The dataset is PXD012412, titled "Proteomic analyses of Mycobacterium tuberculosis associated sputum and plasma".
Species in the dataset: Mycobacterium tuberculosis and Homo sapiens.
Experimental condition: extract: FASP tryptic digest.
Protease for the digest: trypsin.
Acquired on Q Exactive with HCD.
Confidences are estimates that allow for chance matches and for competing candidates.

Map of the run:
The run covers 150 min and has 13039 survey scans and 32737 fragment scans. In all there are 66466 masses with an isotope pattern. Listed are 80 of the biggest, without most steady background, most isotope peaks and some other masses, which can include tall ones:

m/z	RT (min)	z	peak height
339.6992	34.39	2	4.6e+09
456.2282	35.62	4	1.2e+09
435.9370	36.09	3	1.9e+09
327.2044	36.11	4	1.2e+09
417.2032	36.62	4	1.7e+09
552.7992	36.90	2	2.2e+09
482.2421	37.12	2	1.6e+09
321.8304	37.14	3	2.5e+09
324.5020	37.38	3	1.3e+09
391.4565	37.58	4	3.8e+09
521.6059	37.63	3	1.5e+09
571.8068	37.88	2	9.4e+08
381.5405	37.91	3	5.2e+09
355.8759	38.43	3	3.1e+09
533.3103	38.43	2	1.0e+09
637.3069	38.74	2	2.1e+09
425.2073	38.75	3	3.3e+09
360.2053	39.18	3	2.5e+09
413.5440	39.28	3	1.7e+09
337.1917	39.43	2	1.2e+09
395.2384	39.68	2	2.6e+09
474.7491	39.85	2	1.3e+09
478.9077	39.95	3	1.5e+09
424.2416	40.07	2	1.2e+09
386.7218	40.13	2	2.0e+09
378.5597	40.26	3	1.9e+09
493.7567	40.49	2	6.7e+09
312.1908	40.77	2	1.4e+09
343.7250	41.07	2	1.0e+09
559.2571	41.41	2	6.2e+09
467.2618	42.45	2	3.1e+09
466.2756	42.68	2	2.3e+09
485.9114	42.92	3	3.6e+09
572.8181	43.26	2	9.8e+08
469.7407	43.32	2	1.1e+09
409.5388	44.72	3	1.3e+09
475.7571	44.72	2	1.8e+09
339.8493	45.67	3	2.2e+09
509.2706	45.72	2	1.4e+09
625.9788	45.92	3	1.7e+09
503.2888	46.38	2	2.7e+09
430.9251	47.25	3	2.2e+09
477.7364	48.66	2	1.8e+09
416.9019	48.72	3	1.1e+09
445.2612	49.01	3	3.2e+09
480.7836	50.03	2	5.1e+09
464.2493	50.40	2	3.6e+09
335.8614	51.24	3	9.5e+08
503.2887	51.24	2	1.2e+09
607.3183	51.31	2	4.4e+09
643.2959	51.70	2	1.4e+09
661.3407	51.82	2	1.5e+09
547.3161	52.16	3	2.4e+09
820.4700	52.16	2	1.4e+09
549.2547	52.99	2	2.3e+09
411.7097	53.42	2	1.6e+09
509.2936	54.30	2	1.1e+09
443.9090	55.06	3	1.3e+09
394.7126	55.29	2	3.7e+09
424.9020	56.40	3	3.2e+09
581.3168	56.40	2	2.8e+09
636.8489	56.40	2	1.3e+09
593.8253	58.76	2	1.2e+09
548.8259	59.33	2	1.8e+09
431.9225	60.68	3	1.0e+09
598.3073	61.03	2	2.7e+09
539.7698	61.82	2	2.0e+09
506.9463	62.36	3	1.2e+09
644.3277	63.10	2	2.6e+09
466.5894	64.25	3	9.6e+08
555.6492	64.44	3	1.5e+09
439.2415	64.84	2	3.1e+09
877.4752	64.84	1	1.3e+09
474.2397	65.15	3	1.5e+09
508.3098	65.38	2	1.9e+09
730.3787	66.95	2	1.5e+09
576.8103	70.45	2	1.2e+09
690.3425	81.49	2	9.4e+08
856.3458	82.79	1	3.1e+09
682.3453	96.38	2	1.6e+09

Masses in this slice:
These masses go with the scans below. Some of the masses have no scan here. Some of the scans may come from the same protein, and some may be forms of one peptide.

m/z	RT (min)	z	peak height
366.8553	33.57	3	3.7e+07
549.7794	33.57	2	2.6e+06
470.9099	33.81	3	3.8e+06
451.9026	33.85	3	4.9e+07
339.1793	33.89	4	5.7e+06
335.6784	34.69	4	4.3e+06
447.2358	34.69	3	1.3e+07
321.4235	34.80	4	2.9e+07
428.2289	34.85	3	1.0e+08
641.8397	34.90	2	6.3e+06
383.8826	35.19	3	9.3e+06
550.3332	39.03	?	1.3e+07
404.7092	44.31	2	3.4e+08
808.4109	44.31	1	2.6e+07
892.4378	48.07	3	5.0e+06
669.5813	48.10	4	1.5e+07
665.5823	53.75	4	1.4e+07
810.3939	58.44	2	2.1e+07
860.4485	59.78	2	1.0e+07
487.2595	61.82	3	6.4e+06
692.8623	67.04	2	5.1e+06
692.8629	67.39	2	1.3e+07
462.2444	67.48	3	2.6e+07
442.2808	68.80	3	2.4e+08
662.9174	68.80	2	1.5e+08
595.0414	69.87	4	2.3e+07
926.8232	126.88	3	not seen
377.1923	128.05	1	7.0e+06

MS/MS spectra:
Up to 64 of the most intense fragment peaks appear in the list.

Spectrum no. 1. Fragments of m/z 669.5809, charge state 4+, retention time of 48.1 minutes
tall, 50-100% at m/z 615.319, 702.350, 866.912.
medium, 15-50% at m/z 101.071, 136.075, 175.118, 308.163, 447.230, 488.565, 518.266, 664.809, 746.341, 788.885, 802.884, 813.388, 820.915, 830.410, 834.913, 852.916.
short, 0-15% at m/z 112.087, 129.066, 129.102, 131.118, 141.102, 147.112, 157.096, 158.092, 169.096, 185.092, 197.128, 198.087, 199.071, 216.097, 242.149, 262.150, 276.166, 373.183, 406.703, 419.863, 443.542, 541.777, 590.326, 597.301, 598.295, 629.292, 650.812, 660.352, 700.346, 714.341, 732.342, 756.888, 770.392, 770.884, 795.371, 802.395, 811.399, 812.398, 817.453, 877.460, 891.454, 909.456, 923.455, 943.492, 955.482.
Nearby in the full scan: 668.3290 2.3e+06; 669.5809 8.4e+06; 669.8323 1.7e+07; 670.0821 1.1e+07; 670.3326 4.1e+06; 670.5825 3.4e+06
Interpreted peaks: y1+ at 175.118, y2+ at 262.150, y4+ at 447.230, y5+ at 518.266, y6+ at 615.319, y6++ at 308.163, y7+ at 702.350, y8+ at 830.410, y9+ at 943.492, b3+ at 373.183, b10++ at 629.292, b10+++ at 419.863, b11++ at 664.809, b11+++ at 443.542, b12++ at 746.341, b13++ at 802.884, b14++ at 866.912, b15++ at 923.455, y1-NH3+ at 158.092, y6-NH3+ at 598.295, y8-H2O+ at 812.398, y8-NH3+ at 813.388, y8-H2O++ at 406.703, b2-H2O+ at 199.071, internal-AG at 129.066, internal-PA-CO at 141.102, internal-SP-CO at 157.096, internal-PA at 169.096, internal-SP at 185.092, internal-QS-H2O at 198.087, internal-QS at 216.097, internal-LQ at 242.149, imm(Q) at 101.071, imm(R-NH3) at 112.087, imm(Y) at 136.075
Interpretation: ESRPHSRPYM(ox)AYLQIQSPAGQSR, almost certain
Source protein: Cathepsin G (CTSG, P08311)

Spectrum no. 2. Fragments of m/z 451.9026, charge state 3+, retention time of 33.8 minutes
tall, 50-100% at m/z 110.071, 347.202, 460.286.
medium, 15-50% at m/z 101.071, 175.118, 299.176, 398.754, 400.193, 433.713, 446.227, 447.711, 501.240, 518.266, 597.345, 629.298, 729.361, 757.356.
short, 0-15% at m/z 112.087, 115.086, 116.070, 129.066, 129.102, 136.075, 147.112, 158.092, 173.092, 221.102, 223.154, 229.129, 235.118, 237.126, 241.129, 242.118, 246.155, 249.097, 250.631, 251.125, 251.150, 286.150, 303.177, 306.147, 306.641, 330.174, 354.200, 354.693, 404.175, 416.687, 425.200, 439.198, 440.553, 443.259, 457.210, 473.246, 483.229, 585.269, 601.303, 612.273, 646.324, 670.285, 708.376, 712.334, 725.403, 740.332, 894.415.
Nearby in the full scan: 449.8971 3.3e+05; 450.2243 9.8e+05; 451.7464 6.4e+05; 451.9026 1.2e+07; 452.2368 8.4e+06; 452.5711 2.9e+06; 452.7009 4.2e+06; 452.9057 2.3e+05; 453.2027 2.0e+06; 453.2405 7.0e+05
Interpreted peaks: y1+ at 175.118, y2+ at 246.155, y3+ at 347.202, y4+ at 460.286, y5+ at 597.345, y5++ at 299.176, y6+ at 725.403, b2+ at 286.150, b3+ at 400.193, b4+ at 501.240, b4++ at 251.125, b5+ at 629.298, b6+ at 757.356, b7+ at 894.415, b7++ at 447.711, y1-NH3+ at 158.092, y2-NH3+ at 229.129, y3-NH3+ at 330.174, y4-NH3+ at 443.259, y6-NH3+ at 708.376, y6-H2O++ at 354.200, y6-NH3++ at 354.693, b4-H2O+ at 483.229, b4-H2O++ at 242.118, b5-NH3+ at 612.273, b5-H2O++ at 306.147, b5-NH3++ at 306.641, b6-NH3+ at 740.332, b7-NH3++ at 439.198, a4+ at 473.246, a5+ at 601.303, a6+ at 729.361, precursor-NH3+++ at 446.227, internal-TA at 173.092, internal-HI-CO at 223.154, internal-HI at 251.150, imm(Q) at 101.071, imm(H) at 110.071, imm(R-NH3) at 112.087
Interpretation: RENTQQHITAR, almost certain
Source protein: Cathepsin G (CTSG, P08311)

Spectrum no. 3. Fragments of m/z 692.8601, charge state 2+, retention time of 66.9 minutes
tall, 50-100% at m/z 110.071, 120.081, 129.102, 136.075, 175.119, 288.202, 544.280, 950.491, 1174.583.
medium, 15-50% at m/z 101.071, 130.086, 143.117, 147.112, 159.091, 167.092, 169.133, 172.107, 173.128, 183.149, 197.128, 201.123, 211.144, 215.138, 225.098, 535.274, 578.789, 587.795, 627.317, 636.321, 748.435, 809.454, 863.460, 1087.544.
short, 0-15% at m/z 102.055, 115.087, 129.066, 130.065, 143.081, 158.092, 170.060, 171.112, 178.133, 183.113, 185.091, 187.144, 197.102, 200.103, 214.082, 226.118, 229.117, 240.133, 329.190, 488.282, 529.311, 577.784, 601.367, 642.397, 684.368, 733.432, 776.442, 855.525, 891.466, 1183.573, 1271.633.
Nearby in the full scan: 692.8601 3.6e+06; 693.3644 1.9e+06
Interpreted peaks: y1+ at 175.119, y2+ at 288.202, y4+ at 488.282, y5+ at 601.367, y6+ at 748.435, y7+ at 863.460, y8+ at 950.491, y9+ at 1087.544, y9++ at 544.280, y10+ at 1174.583, y10++ at 587.795, y11+ at 1271.633, y11++ at 636.321, b2+ at 211.144, y1-NH3+ at 158.092, y9-H2O++ at 535.274, y10-H2O++ at 578.789, y11-H2O++ at 627.317, a2+ at 183.149, internal-PS at 185.091, internal-SH-CO at 197.102, internal-SH at 225.098, imm(E) at 102.055, imm(H) at 110.071, imm(F) at 120.081
Interpretation: LPSHSDFLAELR, almost certain
Source protein: Integrin alpha-M (ITGAM, P11215)

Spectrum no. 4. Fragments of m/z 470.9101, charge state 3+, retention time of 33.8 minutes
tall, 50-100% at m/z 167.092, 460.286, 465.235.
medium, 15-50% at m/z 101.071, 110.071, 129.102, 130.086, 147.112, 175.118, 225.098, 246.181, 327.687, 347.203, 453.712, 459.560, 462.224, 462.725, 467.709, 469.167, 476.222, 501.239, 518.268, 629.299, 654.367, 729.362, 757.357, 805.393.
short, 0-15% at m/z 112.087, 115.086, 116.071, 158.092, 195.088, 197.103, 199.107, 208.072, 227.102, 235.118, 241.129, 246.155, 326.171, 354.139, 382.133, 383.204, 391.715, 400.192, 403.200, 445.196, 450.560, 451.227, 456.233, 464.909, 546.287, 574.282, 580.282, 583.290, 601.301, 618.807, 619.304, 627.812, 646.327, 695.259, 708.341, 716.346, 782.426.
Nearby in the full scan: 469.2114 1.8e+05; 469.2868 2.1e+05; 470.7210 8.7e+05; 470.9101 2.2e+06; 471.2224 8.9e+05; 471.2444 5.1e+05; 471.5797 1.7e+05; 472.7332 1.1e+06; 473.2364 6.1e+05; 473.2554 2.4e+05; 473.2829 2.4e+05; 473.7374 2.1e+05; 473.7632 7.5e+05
Compared with scan 2, the neutral mass is about 57.02 Da heavier. Recurring here: that scan's b3+, b4+, b5+, b6+, y1+, y2+, y3+ and y4+. Moved by the same mass, divided by the ion's charge: that scan's b7++ to 476.222, y5+ to 654.367, y5++ to 327.687, y6+ to 782.426.
Interpreted peaks: y1+ at 175.118, y2+ at 246.155, y3+ at 347.203, y4+ at 460.286, y5+ at 654.367, y5++ at 327.687, y6+ at 782.426, y6++ at 391.715, y10++ at 627.812, b3+ at 400.192, b4+ at 501.239, b5+ at 629.299, b6+ at 757.357, b7++ at 476.222, b9++ at 583.290, b10++ at 618.807, y1-NH3+ at 158.092, y6-NH3++ at 383.204, y10-NH3++ at 619.304, b7-NH3++ at 467.709, b9-H2O++ at 574.282, a5+ at 601.301, a6+ at 729.362, precursor-H2O+++ at 464.909, precursor-NH3+++ at 465.235, imm(Q) at 101.071, imm(H) at 110.071, imm(R-NH3) at 112.087
Interpretation: RENTQQH(cam)ITAR, highly likely
Source protein: Cathepsin G (CTSG, P08311)

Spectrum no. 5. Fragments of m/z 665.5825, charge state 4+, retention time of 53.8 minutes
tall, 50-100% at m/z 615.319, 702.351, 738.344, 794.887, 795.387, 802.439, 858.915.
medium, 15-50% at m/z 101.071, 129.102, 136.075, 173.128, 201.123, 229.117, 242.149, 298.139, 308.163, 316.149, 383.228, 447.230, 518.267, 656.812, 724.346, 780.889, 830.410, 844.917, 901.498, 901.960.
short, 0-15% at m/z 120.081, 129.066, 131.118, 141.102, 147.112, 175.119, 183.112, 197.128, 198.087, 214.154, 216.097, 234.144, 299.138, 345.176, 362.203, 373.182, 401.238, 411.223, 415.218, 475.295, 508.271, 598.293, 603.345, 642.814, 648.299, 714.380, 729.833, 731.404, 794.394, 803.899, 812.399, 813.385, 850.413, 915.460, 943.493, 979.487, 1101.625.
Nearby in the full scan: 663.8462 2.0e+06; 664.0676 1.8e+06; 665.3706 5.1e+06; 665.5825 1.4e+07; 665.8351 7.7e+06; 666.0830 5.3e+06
Against scan 1, this peptide measures about 15.99 Da lighter. Recurring here: scan 1's y1+, y4+, y5+, y6+, y6++, y7+, y8+ and y9+. Shifted by that mass, divided by the ion's charge: scan 1's b11++ to 656.812, b12++ to 738.344, b13++ to 794.887, b14++ to 858.915, b15++ to 915.460.
Interpreted peaks: y1+ at 175.119, y4+ at 447.230, y5+ at 518.267, y6+ at 615.319, y6++ at 308.163, y7+ at 702.351, y8+ at 830.410, y9+ at 943.493, b3+ at 373.182, b11++ at 656.812, b12++ at 738.344, b13++ at 794.887, b14++ at 858.915, b15++ at 915.460, b16++ at 979.487, y6-NH3+ at 598.293, y8-H2O+ at 812.399, y8-NH3+ at 813.385, b11-NH3++ at 648.299, b12-NH3++ at 729.833, internal-AG at 129.066, internal-QS-H2O at 198.087, internal-LQ-CO at 214.154, internal-QS at 216.097, internal-LQ at 242.149, imm(Q) at 101.071, imm(Y) at 136.075, b13++ M+1 at 795.387
Interpretation: ESRPHSRPYMAYLQIQSPAGQSR, almost certain
Source protein: Cathepsin G (CTSG, P08311)

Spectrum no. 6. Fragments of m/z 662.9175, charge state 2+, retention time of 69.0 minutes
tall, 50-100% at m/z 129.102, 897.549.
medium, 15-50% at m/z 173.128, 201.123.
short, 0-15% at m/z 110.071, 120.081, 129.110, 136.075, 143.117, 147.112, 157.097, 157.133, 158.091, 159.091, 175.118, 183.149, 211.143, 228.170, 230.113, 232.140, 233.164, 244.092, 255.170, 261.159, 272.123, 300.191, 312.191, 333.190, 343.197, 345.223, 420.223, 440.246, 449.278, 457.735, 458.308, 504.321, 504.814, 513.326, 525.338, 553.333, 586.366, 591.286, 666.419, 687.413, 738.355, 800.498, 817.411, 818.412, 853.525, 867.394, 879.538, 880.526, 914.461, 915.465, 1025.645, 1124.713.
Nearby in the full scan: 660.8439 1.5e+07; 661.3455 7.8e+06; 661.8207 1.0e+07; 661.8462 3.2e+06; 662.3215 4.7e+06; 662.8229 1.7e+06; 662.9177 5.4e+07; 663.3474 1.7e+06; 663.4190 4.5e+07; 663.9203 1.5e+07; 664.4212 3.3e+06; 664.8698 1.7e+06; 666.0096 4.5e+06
Interpreted peaks: y1+ at 175.118, y2+ at 232.140, y3+ at 345.223, y4+ at 458.308, y5+ at 586.366, y6+ at 687.413, y7+ at 800.498, y8+ at 897.549, y8++ at 449.278, y9+ at 1025.645, y9++ at 513.326, y10+ at 1124.713, b2+ at 201.123, b3+ at 300.191, b5+ at 525.338, y1-NH3+ at 158.091, y8-H2O+ at 879.538, y8-NH3+ at 880.526, y9-H2O++ at 504.321, y9-NH3++ at 504.814, a2+ at 173.128, internal-PI-CO at 183.149, internal-PI at 211.143, internal-VK at 228.170, internal-TQ at 230.113, internal-PIT at 312.191, internal-ITQ at 343.197, internal-PITQ at 440.246, internal-PITQL at 553.333, internal-PITQLL at 666.419
Interpretation: SLVKPITQLLGR, almost certain
Source protein: Integrin alpha-M (ITGAM, P11215)

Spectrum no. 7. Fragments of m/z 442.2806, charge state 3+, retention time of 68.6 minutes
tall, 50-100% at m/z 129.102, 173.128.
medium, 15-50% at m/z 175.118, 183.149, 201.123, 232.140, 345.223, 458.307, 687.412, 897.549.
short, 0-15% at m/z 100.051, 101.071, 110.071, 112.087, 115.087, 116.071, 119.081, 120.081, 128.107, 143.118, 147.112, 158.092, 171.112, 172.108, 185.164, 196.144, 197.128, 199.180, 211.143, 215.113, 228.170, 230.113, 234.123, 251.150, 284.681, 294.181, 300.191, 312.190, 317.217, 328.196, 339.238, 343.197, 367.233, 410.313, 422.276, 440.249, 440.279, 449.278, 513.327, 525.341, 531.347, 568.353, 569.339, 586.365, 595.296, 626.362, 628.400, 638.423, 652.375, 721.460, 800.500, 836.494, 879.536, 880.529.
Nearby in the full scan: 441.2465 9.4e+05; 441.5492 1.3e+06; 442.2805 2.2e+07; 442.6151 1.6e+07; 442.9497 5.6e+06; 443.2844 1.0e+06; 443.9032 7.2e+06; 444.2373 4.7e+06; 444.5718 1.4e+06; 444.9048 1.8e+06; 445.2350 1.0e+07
The same neutral mass as scan 6, at another charge and at about the same time. Recurring here: that scan's y3+, y4+, y5+, y6+, y7+, y8+, y8++ and y9++.
Interpreted peaks: y1+ at 175.118, y2+ at 232.140, y3+ at 345.223, y4+ at 458.307, y5+ at 586.365, y6+ at 687.412, y7+ at 800.500, y8+ at 897.549, y8++ at 449.278, y9++ at 513.327, b2+ at 201.123, b3+ at 300.191, b5+ at 525.341, b6+ at 638.423, y1-NH3+ at 158.092, y2-NH3+ at 215.113, y3-NH3+ at 328.196, y5-NH3+ at 569.339, y8-H2O+ at 879.536, y8-NH3+ at 880.529, b7-H2O+ at 721.460, a2+ at 173.128, internal-LG-CO at 143.118, internal-LG at 171.112, internal-PI-CO at 183.149, internal-PI at 211.143, internal-VK at 228.170, internal-TQ at 230.113, internal-PIT-H2O at 294.181, internal-PIT at 312.190, internal-KPI at 339.238, internal-ITQ at 343.197, internal-PITQ at 440.249, imm(Q) at 101.071, imm(R-NH3) at 112.087
Interpretation: SLVKPITQLLGR, almost certain
Source protein: Integrin alpha-M (ITGAM, P11215)

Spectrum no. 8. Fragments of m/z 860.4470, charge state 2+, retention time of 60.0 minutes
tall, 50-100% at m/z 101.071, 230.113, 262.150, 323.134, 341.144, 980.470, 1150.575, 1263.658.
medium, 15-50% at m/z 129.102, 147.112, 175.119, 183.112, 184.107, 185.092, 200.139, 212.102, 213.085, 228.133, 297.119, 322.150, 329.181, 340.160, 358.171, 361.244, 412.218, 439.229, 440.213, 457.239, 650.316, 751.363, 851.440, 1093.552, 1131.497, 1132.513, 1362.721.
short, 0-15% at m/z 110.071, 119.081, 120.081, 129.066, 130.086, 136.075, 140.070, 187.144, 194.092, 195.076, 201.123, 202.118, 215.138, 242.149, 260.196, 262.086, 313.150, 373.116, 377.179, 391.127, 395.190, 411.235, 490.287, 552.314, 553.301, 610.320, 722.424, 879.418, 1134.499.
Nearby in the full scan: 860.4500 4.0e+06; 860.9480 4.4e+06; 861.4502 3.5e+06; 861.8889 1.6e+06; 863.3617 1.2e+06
Interpreted peaks: y1+ at 147.112, y2+ at 260.196, y3+ at 361.244, y4+ at 490.287, y5+ at 650.316, y6+ at 751.363, y7+ at 879.418, y7++ at 440.213, y8+ at 980.470, y9+ at 1093.552, y10+ at 1150.575, y11+ at 1263.658, y12+ at 1362.721, b2+ at 230.113, b3+ at 358.171, b4+ at 457.239, y1-H2O+ at 129.102, y1-NH3+ at 130.086, b2-H2O+ at 212.102, b2-NH3+ at 213.085, b3-H2O+ at 340.160, b3-NH3+ at 341.144, b4-H2O+ at 439.229, b5-H2O+ at 552.314, b5-NH3+ at 553.301, b6-NH3+ at 610.320, b7-H2O+ at 722.424, a1+ at 101.071, a2+ at 202.118, precursor-H2O++ at 851.440, internal-LT-CO at 187.144, internal-QV-CO at 200.139, internal-LT at 215.138, internal-QV at 228.133, internal-TC(cam) at 262.086, internal-TQV at 329.181, internal-TC(cam)E-H2O at 373.116, internal-TC(cam)E at 391.127
Interpretation: QTQVLGLTQTC(cam)ETLK, almost certain
Source protein: Integrin alpha-M (ITGAM, P11215)

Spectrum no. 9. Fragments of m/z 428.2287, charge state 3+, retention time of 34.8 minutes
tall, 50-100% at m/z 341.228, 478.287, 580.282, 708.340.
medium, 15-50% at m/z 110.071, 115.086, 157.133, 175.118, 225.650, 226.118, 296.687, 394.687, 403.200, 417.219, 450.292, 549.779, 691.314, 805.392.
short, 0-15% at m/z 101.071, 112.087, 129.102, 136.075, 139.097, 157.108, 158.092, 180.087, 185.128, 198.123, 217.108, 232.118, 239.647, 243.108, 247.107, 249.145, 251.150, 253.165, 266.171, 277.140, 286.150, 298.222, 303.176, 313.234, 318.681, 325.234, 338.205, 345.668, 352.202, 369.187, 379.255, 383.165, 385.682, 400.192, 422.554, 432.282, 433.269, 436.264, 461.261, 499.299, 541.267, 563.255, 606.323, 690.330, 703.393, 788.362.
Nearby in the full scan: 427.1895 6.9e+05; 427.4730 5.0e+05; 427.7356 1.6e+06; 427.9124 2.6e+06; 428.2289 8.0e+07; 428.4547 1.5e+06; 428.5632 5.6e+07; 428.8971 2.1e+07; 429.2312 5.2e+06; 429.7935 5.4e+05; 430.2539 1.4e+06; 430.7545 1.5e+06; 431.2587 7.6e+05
Interpreted peaks: y1+ at 175.118, y2+ at 303.176, y3+ at 417.219, y4+ at 580.282, y5+ at 708.340, y6+ at 805.392, y6++ at 403.200, y8++ at 549.779, y9++ at 606.323, b2+ at 185.128, b3+ at 341.228, b4+ at 478.287, b4++ at 239.647, b6+ at 703.393, b6++ at 352.202, y1-H2O+ at 157.108, y1-NH3+ at 158.092, y2-NH3+ at 286.150, y3-NH3+ at 400.192, y4-NH3+ at 563.255, y5-NH3+ at 691.314, y6-NH3+ at 788.362, y6-NH3++ at 394.687, y8-NH3++ at 541.267, b4-NH3+ at 461.261, a2+ at 157.133, a3+ at 313.234, a4+ at 450.292, precursor-NH3+++ at 422.554, internal-PQ-CO at 198.123, internal-PQ at 226.118, internal-NQ at 243.108, imm(Q) at 101.071, imm(H) at 110.071, imm(R-NH3) at 112.087, imm(Y) at 136.075
Interpretation: AIRHPQYNQR, almost certain
Source protein: Cathepsin G (CTSG, P08311)

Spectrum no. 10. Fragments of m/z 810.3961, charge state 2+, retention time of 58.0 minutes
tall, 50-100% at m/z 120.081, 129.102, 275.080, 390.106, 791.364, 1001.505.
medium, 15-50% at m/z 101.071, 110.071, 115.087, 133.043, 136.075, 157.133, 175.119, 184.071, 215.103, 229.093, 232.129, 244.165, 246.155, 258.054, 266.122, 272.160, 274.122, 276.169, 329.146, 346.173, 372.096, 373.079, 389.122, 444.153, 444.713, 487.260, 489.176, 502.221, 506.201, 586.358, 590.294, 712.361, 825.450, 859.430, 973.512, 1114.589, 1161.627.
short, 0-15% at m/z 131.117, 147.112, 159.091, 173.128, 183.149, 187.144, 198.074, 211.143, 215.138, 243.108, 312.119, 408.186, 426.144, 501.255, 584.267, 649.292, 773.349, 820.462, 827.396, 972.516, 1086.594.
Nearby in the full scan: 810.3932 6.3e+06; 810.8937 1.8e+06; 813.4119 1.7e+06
Interpreted peaks: y2+ at 232.129, y3+ at 346.173, y4+ at 506.201, b6+ at 590.294, b9+ at 791.364, b10++ at 444.713, b11+ at 1001.505, b11++ at 501.255, b12+ at 1114.589, y2-NH3+ at 215.103, y3-NH3+ at 329.146, y4-NH3+ at 489.176, a2+ at 115.087, a11+ at 973.512, a12+ at 1086.594, internal-C(cam)NN at 389.122, imm(F) at 120.081, imm(C(cam)) at 133.043
Interpretation: AAFKGDSGGPLLC(cam)NNV, highly likely
Source protein: Cathepsin G (CTSG, P08311)

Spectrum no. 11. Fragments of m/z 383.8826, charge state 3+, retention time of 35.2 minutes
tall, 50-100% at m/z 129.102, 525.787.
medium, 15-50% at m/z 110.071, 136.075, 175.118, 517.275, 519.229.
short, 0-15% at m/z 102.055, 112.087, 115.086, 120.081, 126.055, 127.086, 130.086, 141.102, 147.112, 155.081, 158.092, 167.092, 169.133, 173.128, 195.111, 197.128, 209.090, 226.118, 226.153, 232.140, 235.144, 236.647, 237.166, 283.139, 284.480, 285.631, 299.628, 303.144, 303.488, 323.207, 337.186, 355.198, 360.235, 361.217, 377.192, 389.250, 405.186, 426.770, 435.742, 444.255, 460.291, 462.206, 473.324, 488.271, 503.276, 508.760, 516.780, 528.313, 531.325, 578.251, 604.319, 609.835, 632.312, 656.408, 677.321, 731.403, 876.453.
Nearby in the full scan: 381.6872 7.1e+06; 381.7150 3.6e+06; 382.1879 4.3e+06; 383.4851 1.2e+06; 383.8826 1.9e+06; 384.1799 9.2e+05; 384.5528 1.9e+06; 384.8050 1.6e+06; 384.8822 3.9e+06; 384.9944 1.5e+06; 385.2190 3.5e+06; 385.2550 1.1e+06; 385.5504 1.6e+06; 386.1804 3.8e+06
Interpreted peaks: y1+ at 175.118, y2+ at 360.235, y3+ at 473.324, y3++ at 237.166, y5+ at 731.403, y6++ at 444.255, y7++ at 525.787, b5+ at 677.321, b7++ at 488.271, y1-NH3+ at 158.092, y6-NH3++ at 435.742, y7-H2O++ at 516.780, y7-NH3++ at 517.275, a2+ at 235.144, imm(E) at 102.055, imm(R-NH3) at 112.087, imm(Y) at 136.075
Interpretation: VYREELK(cam)R, highly likely
Source protein: Annexin A1 (ANXA1, P04083)

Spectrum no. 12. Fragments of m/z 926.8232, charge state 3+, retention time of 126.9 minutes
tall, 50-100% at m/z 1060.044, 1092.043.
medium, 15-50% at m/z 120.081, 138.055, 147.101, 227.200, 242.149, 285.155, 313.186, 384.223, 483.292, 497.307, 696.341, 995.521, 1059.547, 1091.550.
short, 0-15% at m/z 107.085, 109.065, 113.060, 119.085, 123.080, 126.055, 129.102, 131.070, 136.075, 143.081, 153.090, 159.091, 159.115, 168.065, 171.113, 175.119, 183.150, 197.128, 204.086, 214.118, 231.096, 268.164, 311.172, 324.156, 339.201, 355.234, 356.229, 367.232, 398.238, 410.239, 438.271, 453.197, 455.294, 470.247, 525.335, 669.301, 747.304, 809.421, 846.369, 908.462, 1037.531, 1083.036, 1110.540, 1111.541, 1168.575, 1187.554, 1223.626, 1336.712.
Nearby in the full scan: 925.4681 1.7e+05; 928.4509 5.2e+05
Interpreted peaks: no ion series assigned
Interpretation: unassigned

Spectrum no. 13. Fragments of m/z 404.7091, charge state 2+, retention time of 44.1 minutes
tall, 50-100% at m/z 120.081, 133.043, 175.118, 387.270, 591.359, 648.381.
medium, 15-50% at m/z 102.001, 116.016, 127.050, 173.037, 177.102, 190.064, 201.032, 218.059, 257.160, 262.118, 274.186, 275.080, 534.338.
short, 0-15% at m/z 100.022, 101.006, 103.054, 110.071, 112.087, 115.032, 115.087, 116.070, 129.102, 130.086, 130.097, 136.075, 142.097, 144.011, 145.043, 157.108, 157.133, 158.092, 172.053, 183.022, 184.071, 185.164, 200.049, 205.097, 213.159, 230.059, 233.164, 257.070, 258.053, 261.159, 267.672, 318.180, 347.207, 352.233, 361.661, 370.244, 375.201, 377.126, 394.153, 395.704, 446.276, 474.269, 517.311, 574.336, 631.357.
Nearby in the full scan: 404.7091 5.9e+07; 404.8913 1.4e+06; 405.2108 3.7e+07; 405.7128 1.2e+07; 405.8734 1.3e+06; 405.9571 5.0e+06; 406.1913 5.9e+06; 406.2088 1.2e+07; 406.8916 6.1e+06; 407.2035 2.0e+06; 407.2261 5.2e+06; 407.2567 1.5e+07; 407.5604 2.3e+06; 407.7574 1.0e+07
Interpreted peaks: y1+ at 175.118, y2+ at 274.186, y3+ at 387.270, y4+ at 534.338, y4++ at 267.672, y5+ at 591.359, y6+ at 648.381, b2+ at 218.059, b3+ at 275.080, y1-H2O+ at 157.108, y1-NH3+ at 158.092, y2-NH3+ at 257.160, y3-NH3+ at 370.244, y4-NH3+ at 517.311, y5-NH3+ at 574.336, y6-NH3+ at 631.357, b2-H2O+ at 200.049, b3-H2O+ at 257.070, a1+ at 133.043, a2+ at 190.064, precursor-H2O++ at 395.704, internal-GF-CO at 177.102, internal-LV-CO at 185.164, internal-GF at 205.097, internal-LV at 213.159, internal-FL-CO at 233.164, internal-FL at 261.159, internal-GGF at 262.118, internal-GFL at 318.180, internal-GGFL at 375.201, imm(R-NH3) at 112.087, imm(F) at 120.081
Interpretation: C(cam)GGFLVR, almost certain
Source protein: Cathepsin G (CTSG, P08311)

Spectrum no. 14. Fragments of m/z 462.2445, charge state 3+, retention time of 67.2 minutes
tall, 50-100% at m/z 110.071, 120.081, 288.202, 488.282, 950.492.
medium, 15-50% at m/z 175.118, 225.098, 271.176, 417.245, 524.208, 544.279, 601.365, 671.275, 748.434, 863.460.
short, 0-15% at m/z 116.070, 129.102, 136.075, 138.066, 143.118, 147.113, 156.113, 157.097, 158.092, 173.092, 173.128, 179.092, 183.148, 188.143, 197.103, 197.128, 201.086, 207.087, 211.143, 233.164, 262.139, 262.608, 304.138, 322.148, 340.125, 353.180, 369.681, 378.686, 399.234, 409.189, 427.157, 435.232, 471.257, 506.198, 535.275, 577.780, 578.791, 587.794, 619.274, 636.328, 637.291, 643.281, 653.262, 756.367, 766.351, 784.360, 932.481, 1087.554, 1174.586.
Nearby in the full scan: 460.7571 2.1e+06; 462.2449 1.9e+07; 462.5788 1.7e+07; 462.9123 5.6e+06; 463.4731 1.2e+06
The same neutral mass as scan 3, in a different charge state and at about the same time. Recurring here: that scan's y5+, y6+, y7+, y8+, y9+, y9++, y10+ and y10++.
Interpreted peaks: y1+ at 175.118, y2+ at 288.202, y3+ at 417.245, y4+ at 488.282, y5+ at 601.365, y6+ at 748.434, y7+ at 863.460, y8+ at 950.492, y9+ at 1087.554, y9++ at 544.279, y10+ at 1174.586, y10++ at 587.794, b2+ at 211.143, b4+ at 435.232, b6+ at 637.291, b7+ at 784.360, y1-NH3+ at 158.092, y2-NH3+ at 271.176, y3-H2O+ at 399.234, y4-NH3+ at 471.257, y8-H2O+ at 932.481, y9-H2O++ at 535.275, y10-H2O++ at 578.791, b7-H2O+ at 766.351, a2+ at 183.148, a7+ at 756.367, internal-AE-CO at 173.092, internal-SH-CO at 197.103, internal-AE at 201.086, internal-SH-H2O at 207.087, internal-SH at 225.098, internal-PSH-H2O at 304.138, internal-PSH at 322.148, internal-HSD at 340.125, internal-SHSD at 427.157, internal-PSHSD at 524.208, internal-PSHSDF at 671.275, imm(H) at 110.071, imm(F) at 120.081
Interpretation: LPSHSDFLAELR, almost certain
Source protein: Integrin alpha-M (ITGAM, P11215)

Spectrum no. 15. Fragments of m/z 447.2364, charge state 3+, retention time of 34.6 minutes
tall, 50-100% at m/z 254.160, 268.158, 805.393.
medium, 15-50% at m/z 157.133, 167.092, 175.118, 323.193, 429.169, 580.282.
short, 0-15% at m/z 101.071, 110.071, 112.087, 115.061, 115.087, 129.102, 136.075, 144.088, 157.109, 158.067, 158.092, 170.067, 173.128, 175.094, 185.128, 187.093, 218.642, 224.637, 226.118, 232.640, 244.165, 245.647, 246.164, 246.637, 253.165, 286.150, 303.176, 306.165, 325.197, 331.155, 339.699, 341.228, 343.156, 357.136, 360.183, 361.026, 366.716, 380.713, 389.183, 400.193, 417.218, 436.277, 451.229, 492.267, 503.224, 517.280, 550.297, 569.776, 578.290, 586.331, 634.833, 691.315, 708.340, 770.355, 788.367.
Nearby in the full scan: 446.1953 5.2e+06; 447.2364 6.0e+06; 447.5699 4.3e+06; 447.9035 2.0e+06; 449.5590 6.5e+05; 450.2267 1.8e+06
Relative to scan 9, this peptide measures about 57.02 Da heavier. The peaks in common include scan 9's b2+, b3+, y1+, y2+, y3+, y4+, y5+ and y6+. Moved by the same mass, divided by the ion's charge: scan 9's b4++ to 268.158, b6++ to 380.713, y8++ to 578.290, y9++ to 634.833.
Interpreted peaks: y1+ at 175.118, y2+ at 303.176, y3+ at 417.218, y4+ at 580.282, y5+ at 708.340, y6+ at 805.393, y8++ at 578.290, y9++ at 634.833, b2+ at 185.128, b3+ at 341.228, b4++ at 268.158, b6++ at 380.713, y1-H2O+ at 157.109, y1-NH3+ at 158.092, y2-NH3+ at 286.150, y3-NH3+ at 400.193, y5-NH3+ at 691.315, y6-NH3+ at 788.367, y8-NH3++ at 569.776, a2+ at 157.133, internal-PQ at 226.118, internal-PQY at 389.183, internal-PQYN at 503.224, imm(Q) at 101.071, imm(H) at 110.071, imm(R-NH3) at 112.087, imm(Y) at 136.075
Interpretation: AIRH(cam)PQYNQR, highly likely
Source protein: Cathepsin G (CTSG, P08311)

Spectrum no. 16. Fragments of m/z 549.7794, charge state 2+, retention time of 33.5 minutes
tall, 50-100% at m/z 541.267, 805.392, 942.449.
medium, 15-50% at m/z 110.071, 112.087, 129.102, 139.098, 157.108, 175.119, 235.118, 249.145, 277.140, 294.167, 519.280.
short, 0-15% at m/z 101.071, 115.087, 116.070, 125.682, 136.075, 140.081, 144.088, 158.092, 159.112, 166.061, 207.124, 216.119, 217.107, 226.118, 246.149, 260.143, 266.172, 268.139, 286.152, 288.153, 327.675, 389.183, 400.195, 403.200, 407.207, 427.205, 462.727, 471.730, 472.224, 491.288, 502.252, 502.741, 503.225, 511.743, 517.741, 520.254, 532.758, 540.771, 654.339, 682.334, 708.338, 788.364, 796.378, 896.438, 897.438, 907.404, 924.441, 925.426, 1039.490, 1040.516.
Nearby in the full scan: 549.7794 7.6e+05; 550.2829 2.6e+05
Relative to scan 9, this peptide measures about 184.12 Da lighter. The peaks in common include scan 9's y1+, y5+, y6+ and y6++. Moved by the same mass, divided by the ion's charge: that scan's b4+ to 294.167 (b2+ here), b6+ to 519.280 (b4+ here), b6++ to 260.143 (b4++ here).
Interpreted peaks: y1+ at 175.119, y5+ at 708.338, y6+ at 805.392, y6++ at 403.200, y7+ at 942.449, y7++ at 471.730, b2+ at 294.167, b4+ at 519.280, b4++ at 260.143, b5+ at 682.334, b6+ at 796.378, b7+ at 924.441, b7++ at 462.727, y1-H2O+ at 157.108, y1-NH3+ at 158.092, y2-NH3+ at 286.152, y3-NH3+ at 400.195, y6-NH3+ at 788.364, y7-NH3+ at 925.426, b2-NH3+ at 277.140, b4-NH3+ at 502.252, b7-NH3+ at 907.404, a2+ at 266.172, precursor-H2O++ at 540.771, precursor-NH3++ at 541.267, internal-HP-CO at 207.124, internal-PQ at 226.118, internal-HP at 235.118, internal-PQY at 389.183, internal-PQYN at 503.225, imm(Q) at 101.071, imm(H) at 110.071, imm(R-NH3) at 112.087, imm(Y) at 136.075
Interpretation: RHPQYNQR, almost certain
Source protein: Cathepsin G (CTSG, P08311)

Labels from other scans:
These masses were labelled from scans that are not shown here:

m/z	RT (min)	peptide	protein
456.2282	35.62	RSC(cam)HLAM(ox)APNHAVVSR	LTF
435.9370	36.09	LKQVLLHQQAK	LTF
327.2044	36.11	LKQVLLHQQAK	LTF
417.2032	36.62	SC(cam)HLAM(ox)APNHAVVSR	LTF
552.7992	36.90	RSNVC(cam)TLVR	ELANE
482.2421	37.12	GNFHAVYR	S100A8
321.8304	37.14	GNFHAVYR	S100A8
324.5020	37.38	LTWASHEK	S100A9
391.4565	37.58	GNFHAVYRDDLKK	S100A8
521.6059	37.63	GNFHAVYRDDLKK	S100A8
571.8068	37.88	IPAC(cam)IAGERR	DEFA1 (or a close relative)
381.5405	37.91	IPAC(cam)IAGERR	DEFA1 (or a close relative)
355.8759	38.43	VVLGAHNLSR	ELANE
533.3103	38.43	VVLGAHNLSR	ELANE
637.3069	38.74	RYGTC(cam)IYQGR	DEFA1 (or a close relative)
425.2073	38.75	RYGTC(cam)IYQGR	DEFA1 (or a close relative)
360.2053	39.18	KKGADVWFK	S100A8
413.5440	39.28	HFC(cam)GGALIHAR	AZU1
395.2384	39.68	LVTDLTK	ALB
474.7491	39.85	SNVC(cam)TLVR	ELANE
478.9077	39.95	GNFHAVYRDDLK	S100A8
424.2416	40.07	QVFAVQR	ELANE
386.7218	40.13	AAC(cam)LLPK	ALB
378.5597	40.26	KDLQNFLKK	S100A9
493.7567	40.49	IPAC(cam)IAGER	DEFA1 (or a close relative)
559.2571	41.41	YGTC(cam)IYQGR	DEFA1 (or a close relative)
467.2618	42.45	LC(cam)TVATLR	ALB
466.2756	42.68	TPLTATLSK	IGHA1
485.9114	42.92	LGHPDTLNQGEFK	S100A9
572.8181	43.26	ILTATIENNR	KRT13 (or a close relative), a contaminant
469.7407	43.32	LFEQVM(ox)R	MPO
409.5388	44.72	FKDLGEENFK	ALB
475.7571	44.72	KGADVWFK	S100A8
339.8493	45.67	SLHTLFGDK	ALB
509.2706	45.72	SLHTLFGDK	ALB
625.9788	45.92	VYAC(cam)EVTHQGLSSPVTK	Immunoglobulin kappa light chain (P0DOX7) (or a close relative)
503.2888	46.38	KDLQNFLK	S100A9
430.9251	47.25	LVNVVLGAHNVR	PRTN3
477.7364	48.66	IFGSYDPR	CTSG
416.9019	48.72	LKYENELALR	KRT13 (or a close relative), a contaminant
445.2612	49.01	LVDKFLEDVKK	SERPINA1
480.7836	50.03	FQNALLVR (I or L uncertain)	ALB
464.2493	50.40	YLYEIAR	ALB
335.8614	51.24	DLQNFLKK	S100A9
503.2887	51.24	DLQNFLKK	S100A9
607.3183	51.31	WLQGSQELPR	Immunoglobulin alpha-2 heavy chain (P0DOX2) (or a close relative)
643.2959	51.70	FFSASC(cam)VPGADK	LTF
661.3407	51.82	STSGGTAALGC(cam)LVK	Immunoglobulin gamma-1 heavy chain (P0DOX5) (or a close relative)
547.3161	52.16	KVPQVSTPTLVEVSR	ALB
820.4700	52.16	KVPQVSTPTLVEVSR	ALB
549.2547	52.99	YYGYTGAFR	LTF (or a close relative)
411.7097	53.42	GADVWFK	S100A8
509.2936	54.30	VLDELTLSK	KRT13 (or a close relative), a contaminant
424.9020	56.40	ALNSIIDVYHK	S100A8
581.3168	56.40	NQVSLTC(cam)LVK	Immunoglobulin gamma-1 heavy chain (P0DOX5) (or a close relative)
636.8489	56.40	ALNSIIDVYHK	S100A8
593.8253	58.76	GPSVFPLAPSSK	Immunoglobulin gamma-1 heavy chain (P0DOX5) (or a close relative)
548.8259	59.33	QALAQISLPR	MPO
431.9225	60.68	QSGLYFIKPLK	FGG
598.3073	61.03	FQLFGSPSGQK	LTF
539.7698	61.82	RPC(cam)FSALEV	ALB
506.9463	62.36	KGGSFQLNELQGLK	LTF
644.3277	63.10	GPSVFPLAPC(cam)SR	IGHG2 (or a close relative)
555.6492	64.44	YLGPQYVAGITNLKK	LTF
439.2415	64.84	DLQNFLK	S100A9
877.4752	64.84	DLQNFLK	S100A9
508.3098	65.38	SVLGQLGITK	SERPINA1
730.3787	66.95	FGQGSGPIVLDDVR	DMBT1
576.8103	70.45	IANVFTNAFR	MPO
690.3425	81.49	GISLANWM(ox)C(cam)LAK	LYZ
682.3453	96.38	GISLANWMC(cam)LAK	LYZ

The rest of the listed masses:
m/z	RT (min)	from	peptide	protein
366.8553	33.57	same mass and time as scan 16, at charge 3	RHPQYNQR	CTSG
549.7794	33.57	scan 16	RHPQYNQR	CTSG
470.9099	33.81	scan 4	RENTQQH(cam)ITAR	CTSG
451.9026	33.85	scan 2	RENTQQHITAR	CTSG
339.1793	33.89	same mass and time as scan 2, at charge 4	RENTQQHITAR	CTSG
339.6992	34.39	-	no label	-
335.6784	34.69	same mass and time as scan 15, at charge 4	AIRH(cam)PQYNQR	CTSG
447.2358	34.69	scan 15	AIRH(cam)PQYNQR	CTSG
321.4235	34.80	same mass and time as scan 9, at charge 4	AIRHPQYNQR	CTSG
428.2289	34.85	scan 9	AIRHPQYNQR	CTSG
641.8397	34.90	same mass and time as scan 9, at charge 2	AIRHPQYNQR	CTSG
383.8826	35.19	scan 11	VYREELK(cam)R	ANXA1
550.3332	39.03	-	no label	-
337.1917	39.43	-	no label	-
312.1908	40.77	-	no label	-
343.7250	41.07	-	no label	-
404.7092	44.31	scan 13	C(cam)GGFLVR	CTSG
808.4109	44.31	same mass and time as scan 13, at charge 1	C(cam)GGFLVR	CTSG
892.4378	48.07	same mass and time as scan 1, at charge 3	ESRPHSRPYM(ox)AYLQIQSPAGQSR	CTSG
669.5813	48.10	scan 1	ESRPHSRPYM(ox)AYLQIQSPAGQSR	CTSG
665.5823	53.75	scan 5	ESRPHSRPYMAYLQIQSPAGQSR	CTSG
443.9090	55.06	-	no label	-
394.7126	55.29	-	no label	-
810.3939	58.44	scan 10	AAFKGDSGGPLLC(cam)NNV	CTSG
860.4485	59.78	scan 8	QTQVLGLTQTC(cam)ETLK	ITGAM
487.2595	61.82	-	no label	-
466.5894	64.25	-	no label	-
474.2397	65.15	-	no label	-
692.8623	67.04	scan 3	LPSHSDFLAELR	ITGAM
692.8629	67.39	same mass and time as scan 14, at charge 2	LPSHSDFLAELR	ITGAM
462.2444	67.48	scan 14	LPSHSDFLAELR	ITGAM
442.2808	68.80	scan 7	SLVKPITQLLGR	ITGAM
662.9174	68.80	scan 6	SLVKPITQLLGR	ITGAM
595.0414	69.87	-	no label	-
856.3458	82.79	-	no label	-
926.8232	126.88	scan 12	no label	-
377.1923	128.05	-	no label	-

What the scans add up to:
- Scans 1, 2, 4, 5, 9, 10, 13, 15 and 16: 6 peptides of Cathepsin G (CTSG, P08311). These scans cover residues 26-55, 82-92, 94-103 and 195-210 of its 255 residues.
- Scans 3, 6, 7, 8 and 14: 3 peptides of Integrin alpha-M (ITGAM, P11215). These scans cover residues 213-224, 701-715 and 1004-1015 of its 1152 residues.